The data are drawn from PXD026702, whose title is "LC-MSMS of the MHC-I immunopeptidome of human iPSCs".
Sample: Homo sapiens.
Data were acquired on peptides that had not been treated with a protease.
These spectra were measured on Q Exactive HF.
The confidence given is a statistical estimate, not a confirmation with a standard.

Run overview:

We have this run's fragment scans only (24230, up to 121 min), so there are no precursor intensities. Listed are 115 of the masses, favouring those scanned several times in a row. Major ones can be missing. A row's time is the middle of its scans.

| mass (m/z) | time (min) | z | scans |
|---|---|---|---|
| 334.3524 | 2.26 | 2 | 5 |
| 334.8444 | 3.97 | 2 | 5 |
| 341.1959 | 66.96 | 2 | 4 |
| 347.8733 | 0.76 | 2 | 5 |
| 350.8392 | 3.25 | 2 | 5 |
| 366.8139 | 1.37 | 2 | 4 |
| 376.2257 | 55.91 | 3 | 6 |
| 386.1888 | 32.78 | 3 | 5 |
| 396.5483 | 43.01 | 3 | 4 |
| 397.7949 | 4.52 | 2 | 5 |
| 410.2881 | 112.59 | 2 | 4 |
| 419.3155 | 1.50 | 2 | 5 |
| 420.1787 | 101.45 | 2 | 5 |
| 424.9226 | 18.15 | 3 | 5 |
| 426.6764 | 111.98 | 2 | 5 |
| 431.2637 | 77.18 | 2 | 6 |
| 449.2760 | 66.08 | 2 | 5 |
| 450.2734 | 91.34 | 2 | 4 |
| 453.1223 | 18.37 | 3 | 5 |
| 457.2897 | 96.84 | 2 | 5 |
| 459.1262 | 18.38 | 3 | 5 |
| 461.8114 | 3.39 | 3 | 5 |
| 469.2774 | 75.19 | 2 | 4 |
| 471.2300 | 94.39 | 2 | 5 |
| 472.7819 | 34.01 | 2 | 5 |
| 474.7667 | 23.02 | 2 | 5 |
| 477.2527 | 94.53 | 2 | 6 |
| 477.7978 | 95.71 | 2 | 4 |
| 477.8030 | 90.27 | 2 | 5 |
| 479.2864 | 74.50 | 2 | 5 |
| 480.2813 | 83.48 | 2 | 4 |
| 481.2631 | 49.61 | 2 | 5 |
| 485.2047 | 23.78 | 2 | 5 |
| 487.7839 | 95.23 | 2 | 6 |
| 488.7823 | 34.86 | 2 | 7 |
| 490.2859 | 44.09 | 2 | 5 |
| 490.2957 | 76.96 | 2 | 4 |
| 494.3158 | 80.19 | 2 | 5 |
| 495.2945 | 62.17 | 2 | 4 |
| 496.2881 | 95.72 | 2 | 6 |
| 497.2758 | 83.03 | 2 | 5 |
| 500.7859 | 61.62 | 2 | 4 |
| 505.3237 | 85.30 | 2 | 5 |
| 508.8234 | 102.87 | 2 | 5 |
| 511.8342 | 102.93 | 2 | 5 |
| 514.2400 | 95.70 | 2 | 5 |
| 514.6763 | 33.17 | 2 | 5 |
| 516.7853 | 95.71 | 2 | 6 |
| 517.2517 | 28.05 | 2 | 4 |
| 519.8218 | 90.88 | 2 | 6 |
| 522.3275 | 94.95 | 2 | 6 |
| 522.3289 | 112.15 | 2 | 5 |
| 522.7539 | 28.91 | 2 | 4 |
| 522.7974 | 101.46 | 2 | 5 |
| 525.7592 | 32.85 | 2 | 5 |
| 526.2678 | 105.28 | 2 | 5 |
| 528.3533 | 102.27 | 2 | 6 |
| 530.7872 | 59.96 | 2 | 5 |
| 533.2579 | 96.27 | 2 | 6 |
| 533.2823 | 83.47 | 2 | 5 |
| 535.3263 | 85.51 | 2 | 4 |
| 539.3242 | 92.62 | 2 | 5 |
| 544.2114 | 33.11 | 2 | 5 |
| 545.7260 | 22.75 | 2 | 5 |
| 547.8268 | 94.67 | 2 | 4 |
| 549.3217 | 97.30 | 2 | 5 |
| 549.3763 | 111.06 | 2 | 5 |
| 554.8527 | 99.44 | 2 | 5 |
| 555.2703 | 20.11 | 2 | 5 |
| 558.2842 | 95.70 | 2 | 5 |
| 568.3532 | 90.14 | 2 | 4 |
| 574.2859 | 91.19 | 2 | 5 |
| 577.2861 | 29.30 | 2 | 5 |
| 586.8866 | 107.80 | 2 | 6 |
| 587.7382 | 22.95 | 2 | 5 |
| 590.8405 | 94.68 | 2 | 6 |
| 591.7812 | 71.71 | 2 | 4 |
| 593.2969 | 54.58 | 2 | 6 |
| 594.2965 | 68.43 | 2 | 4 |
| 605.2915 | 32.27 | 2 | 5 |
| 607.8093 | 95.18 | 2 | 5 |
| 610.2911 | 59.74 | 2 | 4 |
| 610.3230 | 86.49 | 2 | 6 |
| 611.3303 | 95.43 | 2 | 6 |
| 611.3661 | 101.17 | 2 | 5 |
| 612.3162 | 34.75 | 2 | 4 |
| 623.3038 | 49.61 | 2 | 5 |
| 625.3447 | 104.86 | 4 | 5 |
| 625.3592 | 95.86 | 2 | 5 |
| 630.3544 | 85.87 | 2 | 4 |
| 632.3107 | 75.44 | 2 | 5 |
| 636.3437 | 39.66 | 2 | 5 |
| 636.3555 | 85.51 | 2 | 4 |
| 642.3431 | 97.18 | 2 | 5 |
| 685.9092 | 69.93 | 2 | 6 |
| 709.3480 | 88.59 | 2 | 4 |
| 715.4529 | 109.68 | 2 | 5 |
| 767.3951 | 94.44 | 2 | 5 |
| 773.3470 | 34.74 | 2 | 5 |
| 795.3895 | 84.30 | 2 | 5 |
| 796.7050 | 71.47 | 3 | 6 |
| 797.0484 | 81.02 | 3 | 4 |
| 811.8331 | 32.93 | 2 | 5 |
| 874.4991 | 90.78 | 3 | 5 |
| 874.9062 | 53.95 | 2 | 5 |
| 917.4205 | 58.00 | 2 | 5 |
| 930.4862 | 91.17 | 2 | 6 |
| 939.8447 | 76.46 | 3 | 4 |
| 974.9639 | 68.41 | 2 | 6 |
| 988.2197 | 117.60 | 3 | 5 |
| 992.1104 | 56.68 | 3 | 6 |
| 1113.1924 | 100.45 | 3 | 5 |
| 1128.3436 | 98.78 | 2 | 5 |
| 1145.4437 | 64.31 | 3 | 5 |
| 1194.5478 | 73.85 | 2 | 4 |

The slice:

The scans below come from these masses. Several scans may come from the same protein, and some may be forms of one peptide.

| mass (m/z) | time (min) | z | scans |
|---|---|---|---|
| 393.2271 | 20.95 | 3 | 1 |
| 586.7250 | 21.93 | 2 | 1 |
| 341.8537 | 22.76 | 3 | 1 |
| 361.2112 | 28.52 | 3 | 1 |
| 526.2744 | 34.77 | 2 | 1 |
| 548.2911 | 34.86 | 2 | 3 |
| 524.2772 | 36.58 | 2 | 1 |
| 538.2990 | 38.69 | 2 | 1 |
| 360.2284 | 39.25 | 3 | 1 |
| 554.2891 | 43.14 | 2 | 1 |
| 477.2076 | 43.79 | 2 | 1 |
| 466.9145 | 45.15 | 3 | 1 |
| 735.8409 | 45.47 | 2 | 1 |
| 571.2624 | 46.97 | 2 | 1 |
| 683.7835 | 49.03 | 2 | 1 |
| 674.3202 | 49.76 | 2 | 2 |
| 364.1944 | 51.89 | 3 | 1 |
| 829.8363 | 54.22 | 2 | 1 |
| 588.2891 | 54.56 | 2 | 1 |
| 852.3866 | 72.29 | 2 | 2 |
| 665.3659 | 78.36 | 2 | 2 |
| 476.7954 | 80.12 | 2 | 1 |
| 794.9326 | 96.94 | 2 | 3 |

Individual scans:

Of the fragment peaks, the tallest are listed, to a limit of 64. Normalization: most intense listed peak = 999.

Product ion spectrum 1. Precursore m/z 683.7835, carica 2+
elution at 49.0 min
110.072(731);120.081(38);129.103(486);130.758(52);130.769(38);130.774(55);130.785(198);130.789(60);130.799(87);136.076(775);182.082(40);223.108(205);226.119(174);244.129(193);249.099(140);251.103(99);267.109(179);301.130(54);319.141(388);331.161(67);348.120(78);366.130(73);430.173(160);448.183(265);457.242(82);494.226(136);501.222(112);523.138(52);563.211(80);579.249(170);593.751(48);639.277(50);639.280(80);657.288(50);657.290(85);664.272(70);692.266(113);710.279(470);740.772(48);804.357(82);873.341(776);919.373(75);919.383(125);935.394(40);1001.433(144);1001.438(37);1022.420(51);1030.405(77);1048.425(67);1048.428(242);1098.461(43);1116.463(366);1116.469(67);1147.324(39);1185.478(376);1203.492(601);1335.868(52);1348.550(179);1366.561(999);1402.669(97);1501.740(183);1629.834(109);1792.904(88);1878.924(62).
Marked peaks:
182.08 → y1+ +Y
319.14 → y2+ +H
448.18 → y3+ +E
563.21 → y4+ +D
710.28 → y5+ +F
873.34 → y6+ +Y
1001.44 → y7+ +K
501.22 → y7++
1116.46 → y8+ +D
1203.49 → y9+ +S
251.10 → b2+ +YS
366.13 → b3+ +D
494.23 → b4+ +K
657.29 → b5+ +Y
804.36 → b6+ +F
919.38 → b7+ +D
1048.43 → b8+ +E
1185.48 → b9+ +H
301.13 → y2-H2O+
430.17 → y3-H2O+
692.27 → y5-H2O+
1098.46 → y8-H2O+
348.12 → b3-H2O+
639.28 → b5-H2O+
223.11 → a2+
1366.56 → precursor+
244.13 → int DK
249.10 → int EH-H2O
267.11 → int EH
331.16 → int SDK
110.07 → imm(H)
120.08 → imm(F)
136.08 → imm(Y)
Peptide candidates:
1) YSDKYFDEHY - 99%
Protein: Cyclin-dependent kinases regulatory subunit 2 (CKS2, P33552)

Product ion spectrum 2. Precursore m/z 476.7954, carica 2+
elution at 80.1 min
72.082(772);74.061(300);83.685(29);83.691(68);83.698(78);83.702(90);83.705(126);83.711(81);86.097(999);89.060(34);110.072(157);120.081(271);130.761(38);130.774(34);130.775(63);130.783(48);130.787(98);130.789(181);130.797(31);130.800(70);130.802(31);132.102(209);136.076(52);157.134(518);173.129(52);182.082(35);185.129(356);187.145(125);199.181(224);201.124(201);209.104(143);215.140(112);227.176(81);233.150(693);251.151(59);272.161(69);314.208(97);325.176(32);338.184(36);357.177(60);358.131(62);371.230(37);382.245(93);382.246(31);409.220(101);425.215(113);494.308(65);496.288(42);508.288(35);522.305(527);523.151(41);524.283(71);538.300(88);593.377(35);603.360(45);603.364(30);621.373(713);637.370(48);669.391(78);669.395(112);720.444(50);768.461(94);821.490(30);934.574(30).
Marked peaks:
132.10 → y1+ +L
233.15 → y2+ +T
209.10 → b2+ +HA
409.22 → b4+ +SL
522.31 → b5+ +L
621.37 → b6+ +V
720.44 → b7+ +V
821.49 → b8+ +T
215.14 → y2-H2O+
314.21 → y3-H2O+
603.36 → b6-H2O+
494.31 → a5+
593.38 → a6+
173.13 → int SL-CO
199.18 → int LL-CO
201.12 → int SL
227.18 → int LL
272.16 → int ASL
72.08 → imm(V)
74.06 → imm(T)
86.10 → imm(L/I)
110.07 → imm(H)
Peptide candidates:
1) HASLLVVTL - 95%
2) SAHIIVVTL - 5%
Protein: Growth/differentiation factor 3 (GDF3, Q9NR23)

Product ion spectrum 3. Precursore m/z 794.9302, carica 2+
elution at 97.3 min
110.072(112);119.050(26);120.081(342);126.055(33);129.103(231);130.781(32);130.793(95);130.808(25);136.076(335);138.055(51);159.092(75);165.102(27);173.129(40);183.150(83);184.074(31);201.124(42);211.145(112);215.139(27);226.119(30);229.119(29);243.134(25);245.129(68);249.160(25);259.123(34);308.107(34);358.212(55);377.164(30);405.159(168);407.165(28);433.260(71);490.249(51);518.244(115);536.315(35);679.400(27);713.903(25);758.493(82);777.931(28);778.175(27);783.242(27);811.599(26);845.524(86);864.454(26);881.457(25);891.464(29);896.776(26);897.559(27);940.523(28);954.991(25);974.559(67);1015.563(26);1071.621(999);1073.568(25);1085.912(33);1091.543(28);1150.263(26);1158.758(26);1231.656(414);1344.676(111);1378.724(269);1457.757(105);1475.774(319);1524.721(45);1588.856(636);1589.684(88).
Marked peaks:
758.49 → y6+
845.52 → y7+ +S
974.56 → y8+ +E
1071.62 → y9+ +P
536.32 → y9++
1231.66 → y10+ +C(+57.02)
1378.72 → y11+ +F
1475.77 → y12+ +P
211.15 → b2+ +LP
358.21 → b3+ +F
518.24 → b4+ +C(+57.02)
1344.68 → b11+
1457.76 → b12+ +L
183.15 → a2+
490.25 → a4+
1588.86 → precursor+
245.13 → int PF
308.11 → int FC(+57.02)
405.16 → int PFC(+57.02)
120.08 → imm(F)
Peptide candidates:
1) LPFC(+57.02)PESPRFLLI - 99%
Protein: Solute carrier family 2, facilitated glucose transporter member 3 (SLC2A3, P11169) (or a close relative)

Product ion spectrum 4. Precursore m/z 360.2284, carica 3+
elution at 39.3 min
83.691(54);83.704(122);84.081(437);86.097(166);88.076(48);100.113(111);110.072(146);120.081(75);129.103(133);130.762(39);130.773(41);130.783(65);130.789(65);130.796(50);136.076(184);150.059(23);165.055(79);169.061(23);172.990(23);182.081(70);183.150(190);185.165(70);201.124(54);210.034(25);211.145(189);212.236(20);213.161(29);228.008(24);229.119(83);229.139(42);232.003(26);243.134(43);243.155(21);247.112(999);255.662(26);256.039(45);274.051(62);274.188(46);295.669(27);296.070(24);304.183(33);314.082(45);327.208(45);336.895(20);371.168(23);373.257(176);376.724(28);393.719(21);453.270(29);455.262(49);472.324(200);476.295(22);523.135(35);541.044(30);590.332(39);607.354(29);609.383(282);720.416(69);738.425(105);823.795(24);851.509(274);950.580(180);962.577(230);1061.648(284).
Marked peaks:
274.19 → y2+ +RV
373.26 → y3+ +V
472.32 → y4+ +V
609.38 → y5+ +H
738.43 → y6+ +E
851.51 → y7+ +L
950.58 → y8+ +V
607.35 → b5+
304.18 → b5++
720.42 → y6-H2O+
211.15 → b2-NH3+
453.27 → b4-NH3+
590.33 → b5-NH3+
295.67 → b5-NH3++
84.08 → imm(K-NH3)
86.10 → imm(L/I)
110.07 → imm(H)
Peptide candidates:
1) KVLEHVVRV - 99%
Protein: Melanoma-associated antigen 4 (MAGEA4, P43358) (or a close relative)

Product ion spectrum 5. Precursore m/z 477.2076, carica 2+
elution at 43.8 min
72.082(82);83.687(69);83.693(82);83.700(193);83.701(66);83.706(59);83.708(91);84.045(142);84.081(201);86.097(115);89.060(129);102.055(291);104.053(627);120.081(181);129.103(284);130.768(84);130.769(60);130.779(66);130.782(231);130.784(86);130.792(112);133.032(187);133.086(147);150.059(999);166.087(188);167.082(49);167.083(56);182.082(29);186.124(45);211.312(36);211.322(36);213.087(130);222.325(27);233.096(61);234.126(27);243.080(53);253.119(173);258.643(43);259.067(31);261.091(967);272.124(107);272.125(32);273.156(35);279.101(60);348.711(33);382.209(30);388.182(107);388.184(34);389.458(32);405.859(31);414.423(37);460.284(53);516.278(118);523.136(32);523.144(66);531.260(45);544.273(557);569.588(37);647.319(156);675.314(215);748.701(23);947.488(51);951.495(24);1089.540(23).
Marked peaks:
150.06 → y1+ +M
279.10 → y2+ +E
273.16 → b3+ +SGK
388.18 → b4+ +D
544.27 → b6+ +GV
675.31 → b7+ +M
261.09 → y2-H2O+
516.28 → a6+
647.32 → a7+
186.12 → int GK
272.12 → int DGV
72.08 → imm(V)
84.05 → imm(E-H2O)
84.08 → imm(K-NH3)
102.06 → imm(E)
104.05 → imm(M)
Peptide candidates:
1) SGKDGVMEM - 99%
Protein: Solute carrier family 2, facilitated glucose transporter member 3 (SLC2A3, P11169)

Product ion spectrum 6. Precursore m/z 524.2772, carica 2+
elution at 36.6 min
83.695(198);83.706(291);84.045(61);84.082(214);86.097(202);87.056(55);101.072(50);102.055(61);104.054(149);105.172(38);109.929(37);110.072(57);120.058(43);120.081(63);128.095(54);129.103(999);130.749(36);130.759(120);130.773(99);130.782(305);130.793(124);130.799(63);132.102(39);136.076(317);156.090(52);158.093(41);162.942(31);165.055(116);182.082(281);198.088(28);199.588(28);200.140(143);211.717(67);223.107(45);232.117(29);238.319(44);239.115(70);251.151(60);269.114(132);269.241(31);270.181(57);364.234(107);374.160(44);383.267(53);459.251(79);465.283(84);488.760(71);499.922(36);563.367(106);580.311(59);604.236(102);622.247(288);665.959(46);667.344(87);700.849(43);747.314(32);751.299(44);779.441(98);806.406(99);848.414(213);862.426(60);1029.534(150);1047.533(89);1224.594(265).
Marked peaks:
182.08 → y1+ +Y
269.11 → y2+ +S
622.25 → y5+ +HTD
848.41 → y7+ +LL
488.76 → y8++ +K
200.14 → b2+ +AK
563.37 → b5+ +LLH
779.44 → b7+ +TD
604.24 → y5-H2O+
364.23 → int LLH
465.28 → int LLHT
84.08 → imm(K-NH3)
86.10 → imm(L/I)
110.07 → imm(H)
136.08 → imm(Y)
Peptide candidates:
1) AKLLHTDSY - 99%
Protein: Serine/threonine-protein phosphatase 2A regulatory subunit B'' subunit gamma (PPP2R3C, Q969Q6)

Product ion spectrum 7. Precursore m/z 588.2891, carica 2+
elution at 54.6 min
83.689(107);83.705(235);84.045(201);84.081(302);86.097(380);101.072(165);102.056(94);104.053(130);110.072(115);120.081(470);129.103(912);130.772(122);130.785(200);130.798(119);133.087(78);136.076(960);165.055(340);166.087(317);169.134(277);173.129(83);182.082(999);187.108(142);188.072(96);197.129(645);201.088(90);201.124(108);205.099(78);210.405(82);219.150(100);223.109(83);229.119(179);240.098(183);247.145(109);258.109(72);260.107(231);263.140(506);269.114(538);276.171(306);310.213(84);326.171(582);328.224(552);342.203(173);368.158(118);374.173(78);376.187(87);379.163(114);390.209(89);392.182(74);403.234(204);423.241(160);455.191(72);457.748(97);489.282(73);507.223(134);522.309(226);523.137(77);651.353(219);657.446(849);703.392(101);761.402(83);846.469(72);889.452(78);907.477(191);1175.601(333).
Marked peaks:
182.08 → y1+ +Y
269.11 → y2+ +S
276.17 → b2+ +FK
423.24 → b3+ +F
522.31 → b4+ +V
651.35 → b5+ +E
390.21 → b6++ +Q
907.48 → b7+ +Q
379.16 → y3-H2O+
507.22 → y4-H2O+
761.40 → b6-H2O+
889.45 → b7-H2O+
376.19 → int FVE
84.05 → imm(E-H2O)
84.08 → imm(K-NH3)
101.07 → imm(Q)
102.06 → imm(E)
120.08 → imm(F)
136.08 → imm(Y)
Peptide candidates:
1) FKFVEQQSY - 99%
Protein: Protein SCAF11 (SCAF11, Q99590)

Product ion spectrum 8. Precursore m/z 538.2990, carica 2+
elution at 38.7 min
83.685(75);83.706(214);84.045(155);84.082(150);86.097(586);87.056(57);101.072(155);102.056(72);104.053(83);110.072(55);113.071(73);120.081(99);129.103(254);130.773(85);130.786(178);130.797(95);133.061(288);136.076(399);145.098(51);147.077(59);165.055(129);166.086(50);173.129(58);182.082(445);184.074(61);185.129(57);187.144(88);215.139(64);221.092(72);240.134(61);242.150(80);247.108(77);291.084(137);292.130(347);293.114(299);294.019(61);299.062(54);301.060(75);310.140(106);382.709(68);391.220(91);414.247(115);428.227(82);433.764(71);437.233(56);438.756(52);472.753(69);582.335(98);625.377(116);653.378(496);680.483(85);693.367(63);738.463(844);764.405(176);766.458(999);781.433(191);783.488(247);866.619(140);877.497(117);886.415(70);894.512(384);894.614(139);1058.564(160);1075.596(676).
Marked peaks:
182.08 → y1+ +Y
310.14 → y2+ +Q
414.25 → b3+ +RKE
582.34 → b5+ +PA
653.38 → b6+ +A
766.46 → b7+ +L
894.51 → b8+ +Q
292.13 → y2-H2O+
293.11 → y2-NH3+
877.50 → b8-NH3+
438.76 → b8-H2O++
625.38 → a6+
738.46 → a7+
1075.60 → precursor+
240.13 → int PAA
84.05 → imm(E-H2O)
84.08 → imm(K-NH3)
86.10 → imm(L/I)
101.07 → imm(Q)
102.06 → imm(E)
136.08 → imm(Y)
Peptide candidates:
1) RKEPAALQY - 99%
Protein: Serine/threonine-protein phosphatase 2A regulatory subunit B'' subunit gamma (PPP2R3C, Q969Q6)

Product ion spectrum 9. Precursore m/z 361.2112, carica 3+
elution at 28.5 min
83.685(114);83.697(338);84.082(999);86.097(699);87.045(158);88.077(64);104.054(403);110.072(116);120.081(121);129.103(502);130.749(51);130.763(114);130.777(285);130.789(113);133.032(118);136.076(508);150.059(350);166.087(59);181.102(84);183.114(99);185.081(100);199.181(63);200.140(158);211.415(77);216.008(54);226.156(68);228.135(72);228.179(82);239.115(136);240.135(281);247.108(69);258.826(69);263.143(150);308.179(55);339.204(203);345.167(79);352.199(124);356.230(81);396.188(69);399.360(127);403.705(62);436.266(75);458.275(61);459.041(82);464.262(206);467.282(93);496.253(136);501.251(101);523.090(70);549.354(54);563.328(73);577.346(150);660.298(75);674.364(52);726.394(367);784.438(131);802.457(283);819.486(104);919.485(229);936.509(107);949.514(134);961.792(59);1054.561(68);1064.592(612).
Marked peaks:
150.06 → y1+ +M
263.14 → y2+ +L
501.25 → y4+ +TH
726.39 → y6+ +PK
356.23 → b3+ +KQV
819.49 → b7+
936.51 → y8-NH3+
240.14 → b2-NH3+
339.20 → b3-NH3+
802.46 → b7-NH3+
458.28 → b8-NH3++
352.20 → int THL
464.26 → int PKTH
577.35 → int PKTHL
84.08 → imm(K-NH3)
86.10 → imm(L/I)
104.05 → imm(M)
110.07 → imm(H)
Peptide candidates:
1) KQVPKTHLM - 99%
Protein: Cyclin-dependent kinases regulatory subunit 2 (CKS2, P33552)

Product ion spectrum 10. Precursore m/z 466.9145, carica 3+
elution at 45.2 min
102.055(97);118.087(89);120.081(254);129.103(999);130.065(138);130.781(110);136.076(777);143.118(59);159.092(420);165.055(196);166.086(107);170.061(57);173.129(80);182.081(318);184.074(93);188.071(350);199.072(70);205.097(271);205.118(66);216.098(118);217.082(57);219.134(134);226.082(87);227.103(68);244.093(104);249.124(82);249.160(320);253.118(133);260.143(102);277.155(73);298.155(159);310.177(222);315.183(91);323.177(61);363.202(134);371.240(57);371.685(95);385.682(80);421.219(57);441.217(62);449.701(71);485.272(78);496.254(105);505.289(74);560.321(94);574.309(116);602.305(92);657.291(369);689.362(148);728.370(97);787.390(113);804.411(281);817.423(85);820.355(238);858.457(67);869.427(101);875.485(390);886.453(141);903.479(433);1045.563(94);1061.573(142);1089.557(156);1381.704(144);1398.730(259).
Marked peaks:
182.08 → y1+ +Y
310.18 → y2+ +K
496.25 → y3+ +W
505.29 → b4+
804.41 → b7+ +NAN
903.48 → b8+ +V
1089.56 → b9+ +W
602.31 → b5-NH3+
787.39 → b7-NH3+
886.45 → b8-NH3+
875.49 → a8+
1398.73 → precursor+
136.08 → imm(Y)
159.09 → imm(W)
Peptide candidates:
1) RKYGNANVWKY - 98%
Protein: Serine/threonine-protein phosphatase 2A catalytic subunit alpha isoform (PPP2CA, P67775) (or a close relative)

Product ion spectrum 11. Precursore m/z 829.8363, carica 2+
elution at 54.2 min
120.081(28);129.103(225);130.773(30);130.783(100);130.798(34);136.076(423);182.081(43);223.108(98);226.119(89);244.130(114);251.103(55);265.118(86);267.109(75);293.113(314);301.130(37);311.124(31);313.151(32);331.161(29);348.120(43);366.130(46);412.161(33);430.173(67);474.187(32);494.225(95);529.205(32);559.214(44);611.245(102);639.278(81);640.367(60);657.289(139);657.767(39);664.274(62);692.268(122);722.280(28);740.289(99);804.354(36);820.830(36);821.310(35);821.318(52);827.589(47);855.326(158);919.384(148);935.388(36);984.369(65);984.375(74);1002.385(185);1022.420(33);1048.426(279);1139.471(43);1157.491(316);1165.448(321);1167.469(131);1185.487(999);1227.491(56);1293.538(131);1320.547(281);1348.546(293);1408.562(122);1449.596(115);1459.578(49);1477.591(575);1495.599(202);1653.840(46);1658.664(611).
Against scan 1, this peptide measures about 292.11 Da heavier. Shared peaks include that scan's b3+, b4+, b5+, b6+, b7+, b8+, b9+ and y1+. Shifted by that mass: scan 1's y2+ to 611.25 (y4+ here), y3+ to 740.29 (y5+ here), y5+ to 1002.39 (y7+ here), y6+ to 1165.45 (y8+ here), y7+ to 1293.54 (y9+ here).
Marked peaks:
182.08 → y1+ +Y
311.12 → y2+ +E
474.19 → y3+ +Y
611.25 → y4+ +H
740.29 → y5+ +E
1002.39 → y7+ +FD
1165.45 → y8+ +Y
1293.54 → y9+ +K
1408.56 → y10+ +D
1495.60 → y11+ +S
251.10 → b2+ +YS
366.13 → b3+ +D
494.23 → b4+ +K
657.29 → b5+ +Y
804.35 → b6+ +F
919.38 → b7+ +D
1048.43 → b8+ +E
1185.49 → b9+ +H
1348.55 → b10+ +Y
1477.59 → b11+ +E
293.11 → y2-H2O+
722.28 → y5-H2O+
984.38 → y7-H2O+
348.12 → b3-H2O+
639.28 → b5-H2O+
1167.47 → b9-H2O+
1459.58 → b11-H2O+
223.11 → a2+
1157.49 → a9+
1320.55 → a10+
1449.60 → a11+
820.83 → precursor-H2O++
821.32 → precursor-NH3++
1658.66 → precursor+
244.13 → int DK
267.11 → int EH
301.13 → int HY
313.15 → int SDK-H2O
331.16 → int SDK
412.16 → int EHY-H2O
430.17 → int EHY
529.21 → int FDEH
559.21 → int EHYE
120.08 → imm(F)
136.08 → imm(Y)
Peptide candidates:
1) YSDKYFDEHYEY - 99%
Protein: Cyclin-dependent kinases regulatory subunit 2 (CKS2, P33552)

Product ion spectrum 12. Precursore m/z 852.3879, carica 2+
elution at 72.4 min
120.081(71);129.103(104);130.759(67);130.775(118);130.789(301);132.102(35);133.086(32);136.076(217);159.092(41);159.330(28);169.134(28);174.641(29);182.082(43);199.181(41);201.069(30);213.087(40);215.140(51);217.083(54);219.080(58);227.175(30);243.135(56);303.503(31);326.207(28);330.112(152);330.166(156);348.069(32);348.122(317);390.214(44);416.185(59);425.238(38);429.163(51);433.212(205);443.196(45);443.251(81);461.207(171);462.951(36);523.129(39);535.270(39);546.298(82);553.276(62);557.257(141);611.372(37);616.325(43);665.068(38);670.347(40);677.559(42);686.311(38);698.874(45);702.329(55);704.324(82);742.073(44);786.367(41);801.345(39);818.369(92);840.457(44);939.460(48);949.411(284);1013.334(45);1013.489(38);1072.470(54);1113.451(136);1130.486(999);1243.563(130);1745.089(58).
Marked peaks:
182.08 → y1+ +Y
702.33 → y5+
1130.49 → y9+
1243.56 → y10+ +L
219.08 → b2+ +MS
348.12 → b3+ +E
461.21 → b4+ +I
786.37 → b7+ +LPD
1113.45 → y9-NH3+
201.07 → b2-H2O+
330.11 → b3-H2O+
443.20 → b4-H2O+
557.26 → b10-NH3++
433.21 → a4+
199.18 → int IL-CO
213.09 → int PD
215.14 → int EI-CO
217.08 → int SE
227.18 → int IL
243.14 → int EI
330.17 → int SEI
390.21 → int KFN
429.16 → int PDES
443.25 → int SEIL
704.32 → int PDESKF
120.08 → imm(F)
136.08 → imm(Y)
Peptide candidates:
1) MSEILPDESKFNMY - 99%
Protein: Peroxisomal ATPase PEX1 (PEX1, O43933)

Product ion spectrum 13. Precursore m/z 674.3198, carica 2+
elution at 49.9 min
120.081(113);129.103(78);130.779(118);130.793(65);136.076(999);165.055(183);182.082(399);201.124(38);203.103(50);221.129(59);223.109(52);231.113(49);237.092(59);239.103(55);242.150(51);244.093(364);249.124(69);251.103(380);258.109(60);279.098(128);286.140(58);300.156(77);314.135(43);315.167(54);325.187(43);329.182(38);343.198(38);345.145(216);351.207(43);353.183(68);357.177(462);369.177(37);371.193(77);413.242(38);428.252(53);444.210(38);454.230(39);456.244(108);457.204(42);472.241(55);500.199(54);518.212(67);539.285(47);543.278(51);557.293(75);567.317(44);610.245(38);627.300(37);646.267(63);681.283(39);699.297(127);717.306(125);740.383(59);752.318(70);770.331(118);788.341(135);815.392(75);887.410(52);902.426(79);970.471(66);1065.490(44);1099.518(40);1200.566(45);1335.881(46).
Marked peaks:
182.08 → y1+ +Y
627.30 → y5+
740.38 → y6+ +L
970.47 → y8+ +TE
1099.52 → y9+ +E
1200.57 → y10+ +T
249.12 → b2+ +FT
279.10 → y2-H2O+
231.11 → b2-H2O+
221.13 → a2+
120.08 → imm(F)
136.08 → imm(Y)
Peptide candidates:
1) FTETELKTTDY - 99%
Protein: Versican core protein (VCAN, P13611)
Probable co-eluting peptide: TTEDAQAAVDYY/2 at m/z 673.79, with b2+ 203.10, y2+ 345.15, b5+ 518.21, b6+ 646.27, b7+ 717.31, b8+ 788.34, b9+ 887.41

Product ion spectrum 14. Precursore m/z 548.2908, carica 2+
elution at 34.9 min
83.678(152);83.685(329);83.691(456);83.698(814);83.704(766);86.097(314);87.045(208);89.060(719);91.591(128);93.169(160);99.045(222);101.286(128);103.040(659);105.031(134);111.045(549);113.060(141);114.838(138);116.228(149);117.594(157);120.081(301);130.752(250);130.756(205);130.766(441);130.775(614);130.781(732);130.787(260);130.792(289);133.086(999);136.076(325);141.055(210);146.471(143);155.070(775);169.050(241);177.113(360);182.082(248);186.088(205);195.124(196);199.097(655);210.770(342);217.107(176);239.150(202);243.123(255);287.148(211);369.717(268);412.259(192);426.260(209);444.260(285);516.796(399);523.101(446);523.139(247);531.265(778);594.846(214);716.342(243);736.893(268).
Marked peaks: nothing assigned
Peptide candidates: unknown

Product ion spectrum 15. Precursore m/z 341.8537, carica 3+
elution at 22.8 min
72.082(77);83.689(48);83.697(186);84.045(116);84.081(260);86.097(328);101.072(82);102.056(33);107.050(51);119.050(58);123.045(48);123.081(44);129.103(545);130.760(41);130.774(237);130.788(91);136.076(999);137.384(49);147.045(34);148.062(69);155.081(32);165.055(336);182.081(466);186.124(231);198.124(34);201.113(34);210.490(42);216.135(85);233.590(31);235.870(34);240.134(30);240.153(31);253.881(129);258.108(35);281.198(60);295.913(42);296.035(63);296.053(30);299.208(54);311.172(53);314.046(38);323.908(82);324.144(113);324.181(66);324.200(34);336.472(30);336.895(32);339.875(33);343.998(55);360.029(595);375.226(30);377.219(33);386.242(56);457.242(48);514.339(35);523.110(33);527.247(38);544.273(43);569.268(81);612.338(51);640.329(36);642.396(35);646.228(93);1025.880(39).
Marked peaks:
182.08 → y1+ +Y
186.12 → b2+ +GK
299.21 → b3+ +I
386.24 → b4+ +S
514.34 → b5+ +K
642.40 → b6+ +Q
281.20 → b3-H2O+
377.22 → b7-H2O++
457.24 → int KQEA
84.05 → imm(E-H2O)
84.08 → imm(K-NH3)
86.10 → imm(L/I)
101.07 → imm(Q)
102.06 → imm(E)
136.08 → imm(Y)
Peptide candidates:
1) GKISKQEAY - 99%
Protein: Ras GTPase-activating protein 1 (RASA1, P20936)

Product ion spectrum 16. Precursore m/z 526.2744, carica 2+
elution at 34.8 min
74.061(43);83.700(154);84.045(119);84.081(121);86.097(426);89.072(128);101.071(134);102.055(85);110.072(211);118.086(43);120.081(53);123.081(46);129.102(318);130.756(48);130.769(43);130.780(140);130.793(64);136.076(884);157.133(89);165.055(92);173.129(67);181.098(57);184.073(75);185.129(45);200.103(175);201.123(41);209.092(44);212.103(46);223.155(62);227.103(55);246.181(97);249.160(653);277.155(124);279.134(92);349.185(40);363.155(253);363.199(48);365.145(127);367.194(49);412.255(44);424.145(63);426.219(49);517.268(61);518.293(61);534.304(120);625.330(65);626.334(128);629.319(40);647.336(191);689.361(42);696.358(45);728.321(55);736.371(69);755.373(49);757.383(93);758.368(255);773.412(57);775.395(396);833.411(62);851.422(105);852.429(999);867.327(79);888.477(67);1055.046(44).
Marked peaks:
118.09 → y1+ +V
246.18 → y2+ +K
518.29 → y5+ +NSA
647.34 → y6+ +E
775.40 → y7+ +Q
888.48 → y8+ +L
277.16 → b2+ +YL
629.32 → y6-H2O+
757.38 → y7-H2O+
758.37 → y7-NH3+
249.16 → a2+
517.27 → precursor-H2O++
84.05 → imm(E-H2O)
84.08 → imm(K-NH3)
86.10 → imm(L/I)
101.07 → imm(Q)
102.06 → imm(E)
136.08 → imm(Y)
Peptide candidates:
1) YLQENSAKV - 99%
Protein: Glypican-2 (GPC2, Q8N158)

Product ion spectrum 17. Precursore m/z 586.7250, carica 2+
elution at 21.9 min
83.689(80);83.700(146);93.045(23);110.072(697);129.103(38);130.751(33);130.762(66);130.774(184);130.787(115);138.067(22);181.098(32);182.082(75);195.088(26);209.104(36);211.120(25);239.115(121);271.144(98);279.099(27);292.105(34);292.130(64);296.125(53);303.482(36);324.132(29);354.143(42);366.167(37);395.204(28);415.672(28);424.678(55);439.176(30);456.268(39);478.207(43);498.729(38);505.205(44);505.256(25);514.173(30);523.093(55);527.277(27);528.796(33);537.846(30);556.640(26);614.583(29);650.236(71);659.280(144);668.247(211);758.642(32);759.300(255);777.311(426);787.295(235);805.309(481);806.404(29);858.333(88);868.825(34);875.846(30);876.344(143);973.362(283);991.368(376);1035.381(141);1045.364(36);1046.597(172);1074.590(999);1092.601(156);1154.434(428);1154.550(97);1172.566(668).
Marked peaks:
182.08 → y1+ +Y
505.21 → y4+ +HAD
659.28 → y6+ +PG
1035.38 → y9+ +TDC(+57.02)
239.12 → b2+ +HT
354.14 → b3+ +D
514.17 → b4+ +C(+57.02)
668.25 → b6+ +PG
805.31 → b7+ +H
876.34 → b8+ +A
991.37 → b9+ +D
279.10 → y2-H2O+
650.24 → b6-H2O+
787.30 → b7-H2O+
858.33 → b8-H2O+
973.36 → b9-H2O+
211.12 → a2+
777.31 → a7+
324.13 → int HAD
478.21 → int PGHAD
110.07 → imm(H)
Peptide candidates:
1) HTDC(+57.02)PGHADY - 99%
Protein: Elongation factor Tu, mitochondrial (TUFM, P49411)

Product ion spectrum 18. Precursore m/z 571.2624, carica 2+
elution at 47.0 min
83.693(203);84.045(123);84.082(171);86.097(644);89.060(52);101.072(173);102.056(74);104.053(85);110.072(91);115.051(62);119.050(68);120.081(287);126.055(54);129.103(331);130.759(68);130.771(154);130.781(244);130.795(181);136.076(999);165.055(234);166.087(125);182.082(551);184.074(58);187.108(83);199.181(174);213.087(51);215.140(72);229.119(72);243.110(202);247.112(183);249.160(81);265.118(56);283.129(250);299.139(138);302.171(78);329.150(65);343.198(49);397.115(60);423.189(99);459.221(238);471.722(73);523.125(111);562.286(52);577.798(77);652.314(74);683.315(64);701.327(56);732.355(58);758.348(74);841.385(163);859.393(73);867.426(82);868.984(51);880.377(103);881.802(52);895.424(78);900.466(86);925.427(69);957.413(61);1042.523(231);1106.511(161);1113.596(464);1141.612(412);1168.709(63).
Marked peaks:
182.08 → y1+ +Y
283.13 → y2+ +T
701.33 → b6+
758.35 → b7+ +G
859.39 → b8+ +T
265.12 → y2-H2O+
423.19 → y4-H2O+
683.32 → b6-H2O+
841.39 → b8-H2O+
471.72 → b9-H2O++
86.10 → imm(L/I)
110.07 → imm(H)
120.08 → imm(F)
136.08 → imm(Y)
Peptide candidates:
1) ISHDTFGTTY - 90%
Protein: Ribosome production factor 2 homolog (RPF2, Q9H7B2)

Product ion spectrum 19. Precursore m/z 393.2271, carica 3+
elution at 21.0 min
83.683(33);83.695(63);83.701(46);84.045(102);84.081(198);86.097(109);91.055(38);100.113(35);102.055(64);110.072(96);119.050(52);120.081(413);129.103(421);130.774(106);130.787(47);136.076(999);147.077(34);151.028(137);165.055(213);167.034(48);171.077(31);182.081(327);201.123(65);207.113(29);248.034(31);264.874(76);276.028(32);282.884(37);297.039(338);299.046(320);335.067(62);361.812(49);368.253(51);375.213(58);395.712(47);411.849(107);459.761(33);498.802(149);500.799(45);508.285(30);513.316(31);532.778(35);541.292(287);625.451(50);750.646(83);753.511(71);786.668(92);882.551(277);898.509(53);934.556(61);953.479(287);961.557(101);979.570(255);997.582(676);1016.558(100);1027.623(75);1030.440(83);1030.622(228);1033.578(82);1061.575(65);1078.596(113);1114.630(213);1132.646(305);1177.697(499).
Marked peaks:
182.08 → y1+ +Y
1078.60 → y8+
625.45 → b5+
753.51 → b6+ +Q
882.55 → b7+ +E
498.80 → b8++ +N
1061.58 → y8-NH3+
368.25 → b6-H2O++
979.57 → b8-NH3+
84.05 → imm(E-H2O)
84.08 → imm(K-NH3)
86.10 → imm(L/I)
102.06 → imm(E)
136.08 → imm(Y)
Peptide candidates:
1) VKRLKQENY - 99%
Protein: Rab11 family-interacting protein 4 (RAB11FIP4, Q86YS3)

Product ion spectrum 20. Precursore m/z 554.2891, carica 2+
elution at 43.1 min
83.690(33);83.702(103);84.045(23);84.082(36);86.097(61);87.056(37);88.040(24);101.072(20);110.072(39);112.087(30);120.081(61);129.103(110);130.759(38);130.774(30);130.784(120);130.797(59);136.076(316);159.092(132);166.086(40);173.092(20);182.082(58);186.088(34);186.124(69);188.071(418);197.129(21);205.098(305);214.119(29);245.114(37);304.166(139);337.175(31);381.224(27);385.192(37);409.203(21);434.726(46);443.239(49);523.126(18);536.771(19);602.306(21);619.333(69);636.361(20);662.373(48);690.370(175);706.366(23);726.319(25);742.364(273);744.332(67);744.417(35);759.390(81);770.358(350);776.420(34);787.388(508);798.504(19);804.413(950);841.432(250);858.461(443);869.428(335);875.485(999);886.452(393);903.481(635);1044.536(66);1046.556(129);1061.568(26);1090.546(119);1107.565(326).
Compared with scan 10, the neutral mass is about 291.16 Da lighter. Shared peaks include scan 10's b7+ and b8+. Shifted by that mass: scan 10's y3+ to 205.10 (y1+ here).
Marked peaks:
205.10 → y1+ +W
304.17 → y2+ +V
619.33 → b5+
690.37 → b6+ +A
804.41 → b7+ +N
903.48 → b8+ +V
602.31 → b5-NH3+
337.18 → b6-NH3++
787.39 → b7-NH3+
886.45 → b8-NH3+
443.24 → b8-H2O++
662.37 → a6+
776.42 → a7+
875.49 → a8+
1107.57 → precursor+
186.09 → int NA
186.12 → int NV-CO
214.12 → int NV
84.08 → imm(K-NH3)
87.06 → imm(N)
112.09 → imm(R-NH3)
136.08 → imm(Y)
159.09 → imm(W)
Peptide candidates:
1) RKYGNANVW - 99%
Protein: Serine/threonine-protein phosphatase 2A catalytic subunit alpha isoform (PPP2CA, P67775) (or a close relative)

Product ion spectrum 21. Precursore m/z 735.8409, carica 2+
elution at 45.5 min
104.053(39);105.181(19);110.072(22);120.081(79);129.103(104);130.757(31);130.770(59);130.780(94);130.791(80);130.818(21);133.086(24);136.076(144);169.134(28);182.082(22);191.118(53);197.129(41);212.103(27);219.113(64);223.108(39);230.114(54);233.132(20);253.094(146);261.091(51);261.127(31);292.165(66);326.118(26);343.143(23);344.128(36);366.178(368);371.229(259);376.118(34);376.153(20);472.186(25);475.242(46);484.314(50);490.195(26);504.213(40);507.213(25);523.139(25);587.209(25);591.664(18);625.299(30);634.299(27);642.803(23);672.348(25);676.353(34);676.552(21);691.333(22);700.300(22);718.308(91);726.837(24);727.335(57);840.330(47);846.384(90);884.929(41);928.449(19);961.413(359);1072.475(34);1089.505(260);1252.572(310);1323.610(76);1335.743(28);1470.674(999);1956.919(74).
Marked peaks:
475.24 → y3+ +NRW
846.38 → y6+ +QNE
961.41 → y7+ +D
1089.51 → y8+ +K
1252.57 → y9+ +Y
1323.61 → y10+ +A
219.11 → b2+ +FA
625.30 → b5+ +YKD
1072.48 → y8-NH3+
191.12 → a2+
726.84 → precursor-H2O++
727.34 → precursor-NH3++
1470.67 → precursor+
120.08 → imm(F)
136.08 → imm(Y)
Peptide candidates:
1) FAYKDQNENRW - 99%
Protein: Protein SCAF11 (SCAF11, Q99590)

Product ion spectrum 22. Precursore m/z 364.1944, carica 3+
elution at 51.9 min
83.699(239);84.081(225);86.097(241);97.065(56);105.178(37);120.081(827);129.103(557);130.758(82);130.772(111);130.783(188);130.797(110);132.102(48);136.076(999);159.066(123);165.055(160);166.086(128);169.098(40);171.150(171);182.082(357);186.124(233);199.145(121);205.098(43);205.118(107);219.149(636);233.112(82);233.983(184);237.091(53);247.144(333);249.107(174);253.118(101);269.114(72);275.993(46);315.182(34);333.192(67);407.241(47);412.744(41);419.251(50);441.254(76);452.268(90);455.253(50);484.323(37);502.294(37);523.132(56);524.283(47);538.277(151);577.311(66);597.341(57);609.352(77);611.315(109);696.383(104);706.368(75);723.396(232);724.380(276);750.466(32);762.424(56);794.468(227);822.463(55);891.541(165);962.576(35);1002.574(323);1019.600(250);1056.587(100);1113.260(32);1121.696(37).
Marked peaks:
182.08 → y1+ +Y
269.11 → y2+ +S
524.28 → y4+ +RV
611.32 → y5+ +S
186.12 → b2+ +GK
333.19 → b3+ +F
723.40 → b6+ +FSR
822.46 → b7+ +V
455.25 → b8++ +S
169.10 → b2-NH3+
315.18 → b3-H2O+
706.37 → b6-NH3+
794.47 → a7+
538.28 → int FFSR
84.08 → imm(K-NH3)
120.08 → imm(F)
136.08 → imm(Y)
Peptide candidates:
1) GKFFSRVSY - 99%
Protein: RB-associated KRAB zinc finger protein (RBAK, Q9NYW8)

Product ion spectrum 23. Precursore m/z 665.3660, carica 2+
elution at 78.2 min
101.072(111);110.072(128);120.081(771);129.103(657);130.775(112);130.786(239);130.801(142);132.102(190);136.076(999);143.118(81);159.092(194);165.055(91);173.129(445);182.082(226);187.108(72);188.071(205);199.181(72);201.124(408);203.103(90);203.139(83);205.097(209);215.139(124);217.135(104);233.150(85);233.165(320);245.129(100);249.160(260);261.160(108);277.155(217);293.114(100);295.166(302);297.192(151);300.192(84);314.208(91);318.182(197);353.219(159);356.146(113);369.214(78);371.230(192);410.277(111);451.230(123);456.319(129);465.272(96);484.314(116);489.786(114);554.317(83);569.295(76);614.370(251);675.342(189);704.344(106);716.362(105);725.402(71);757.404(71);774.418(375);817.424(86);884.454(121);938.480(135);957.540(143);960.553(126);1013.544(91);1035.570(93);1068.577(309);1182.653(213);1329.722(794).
Marked peaks:
205.10 → y1+ +W
318.18 → y2+ +L
614.37 → y5+ +PAK
957.54 → y8+ +TIE
1182.65 → y10+ +PQ
245.13 → b2+ +FP
716.36 → b6+
884.45 → b8+ +PA
725.40 → y6-H2O+
1068.58 → y9-NH3+
554.32 → b10-H2O++
217.14 → a2+
1329.72 → precursor+
297.19 → int PAK
410.28 → int PAKL
569.30 → int PQTIE
101.07 → imm(Q)
120.08 → imm(F)
159.09 → imm(W)
Peptide candidates:
1) FPQTIEPAKLW - 99%
Protein: Versican core protein (VCAN, P13611)

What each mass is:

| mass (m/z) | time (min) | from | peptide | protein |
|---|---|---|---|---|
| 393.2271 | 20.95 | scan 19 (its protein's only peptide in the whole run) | VKRLKQENY | RAB11FIP4 (rests on one peptide) |
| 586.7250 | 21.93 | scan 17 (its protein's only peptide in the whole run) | HTDC(+57.02)PGHADY | TUFM (rests on one peptide) |
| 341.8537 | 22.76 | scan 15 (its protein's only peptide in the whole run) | GKISKQEAY | RASA1 (rests on one peptide) |
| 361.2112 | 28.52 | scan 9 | KQVPKTHLM | CKS2 |
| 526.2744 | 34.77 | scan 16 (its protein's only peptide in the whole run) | YLQENSAKV | GPC2 (rests on one peptide) |
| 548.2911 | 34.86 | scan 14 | unassigned | - |
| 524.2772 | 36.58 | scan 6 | AKLLHTDSY | PPP2R3C |
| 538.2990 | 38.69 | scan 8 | RKEPAALQY | PPP2R3C |
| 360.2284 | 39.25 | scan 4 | KVLEHVVRV | MAGEA4 (or a close relative) |
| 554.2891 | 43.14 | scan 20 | RKYGNANVW | PPP2CA (or a close relative) |
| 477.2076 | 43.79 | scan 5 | SGKDGVMEM | SLC2A3 |
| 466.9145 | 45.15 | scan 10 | RKYGNANVWKY | PPP2CA (or a close relative) |
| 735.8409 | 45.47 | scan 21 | FAYKDQNENRW | SCAF11 |
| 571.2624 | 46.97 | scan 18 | ISHDTFGTTY | RPF2 |
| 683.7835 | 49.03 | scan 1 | YSDKYFDEHY | CKS2 |
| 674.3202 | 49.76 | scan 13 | FTETELKTTDY | VCAN |
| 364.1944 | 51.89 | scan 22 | GKFFSRVSY | RBAK |
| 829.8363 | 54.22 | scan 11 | YSDKYFDEHYEY | CKS2 |
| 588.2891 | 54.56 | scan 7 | FKFVEQQSY | SCAF11 |
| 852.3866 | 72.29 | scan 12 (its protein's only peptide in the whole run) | MSEILPDESKFNMY | PEX1 (rests on one peptide) |
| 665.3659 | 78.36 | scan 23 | FPQTIEPAKLW | VCAN |
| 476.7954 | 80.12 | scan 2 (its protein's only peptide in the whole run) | HASLLVVTL | GDF3 (rests on one peptide) |
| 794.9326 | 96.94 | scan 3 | LPFC(+57.02)PESPRFLLI | SLC2A3 (or a close relative) |

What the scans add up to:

- Scans 1, 9 and 11: 3 peptides of Cyclin-dependent kinases regulatory subunit 2 (CKS2, P33552). These scans cover residues 8-19 and 30-38 of its 79 residues.
- Scans 3 and 5: 2 peptides of Solute carrier family 2, facilitated glucose transporter member 3 (SLC2A3, P11169). These scans cover residues 202-214 and 475-483 of its 496 residues. 1 of the peptides could also come from a close relative.
- Scans 6 and 8: 2 peptides of Serine/threonine-protein phosphatase 2A regulatory subunit B'' subunit gamma (PPP2R3C, Q969Q6). These scans cover residues 144-152 and 340-348 of its 453 residues.
- Scans 7 and 21: 2 peptides of Protein SCAF11 (SCAF11, Q99590). These scans cover residues 1087-1097 and 1115-1123 of its 1463 residues.
- Scans 10 and 20: 2 peptides of Serine/threonine-protein phosphatase 2A catalytic subunit alpha isoform (PPP2CA, P67775). These scans cover residues 135-145 of its 309 residues. Each could also come from a close relative.
- Scans 13 and 23: 2 peptides of Versican core protein (VCAN, P13611). These scans cover residues 2088-2098 and 2145-2155 of its 3396 residues.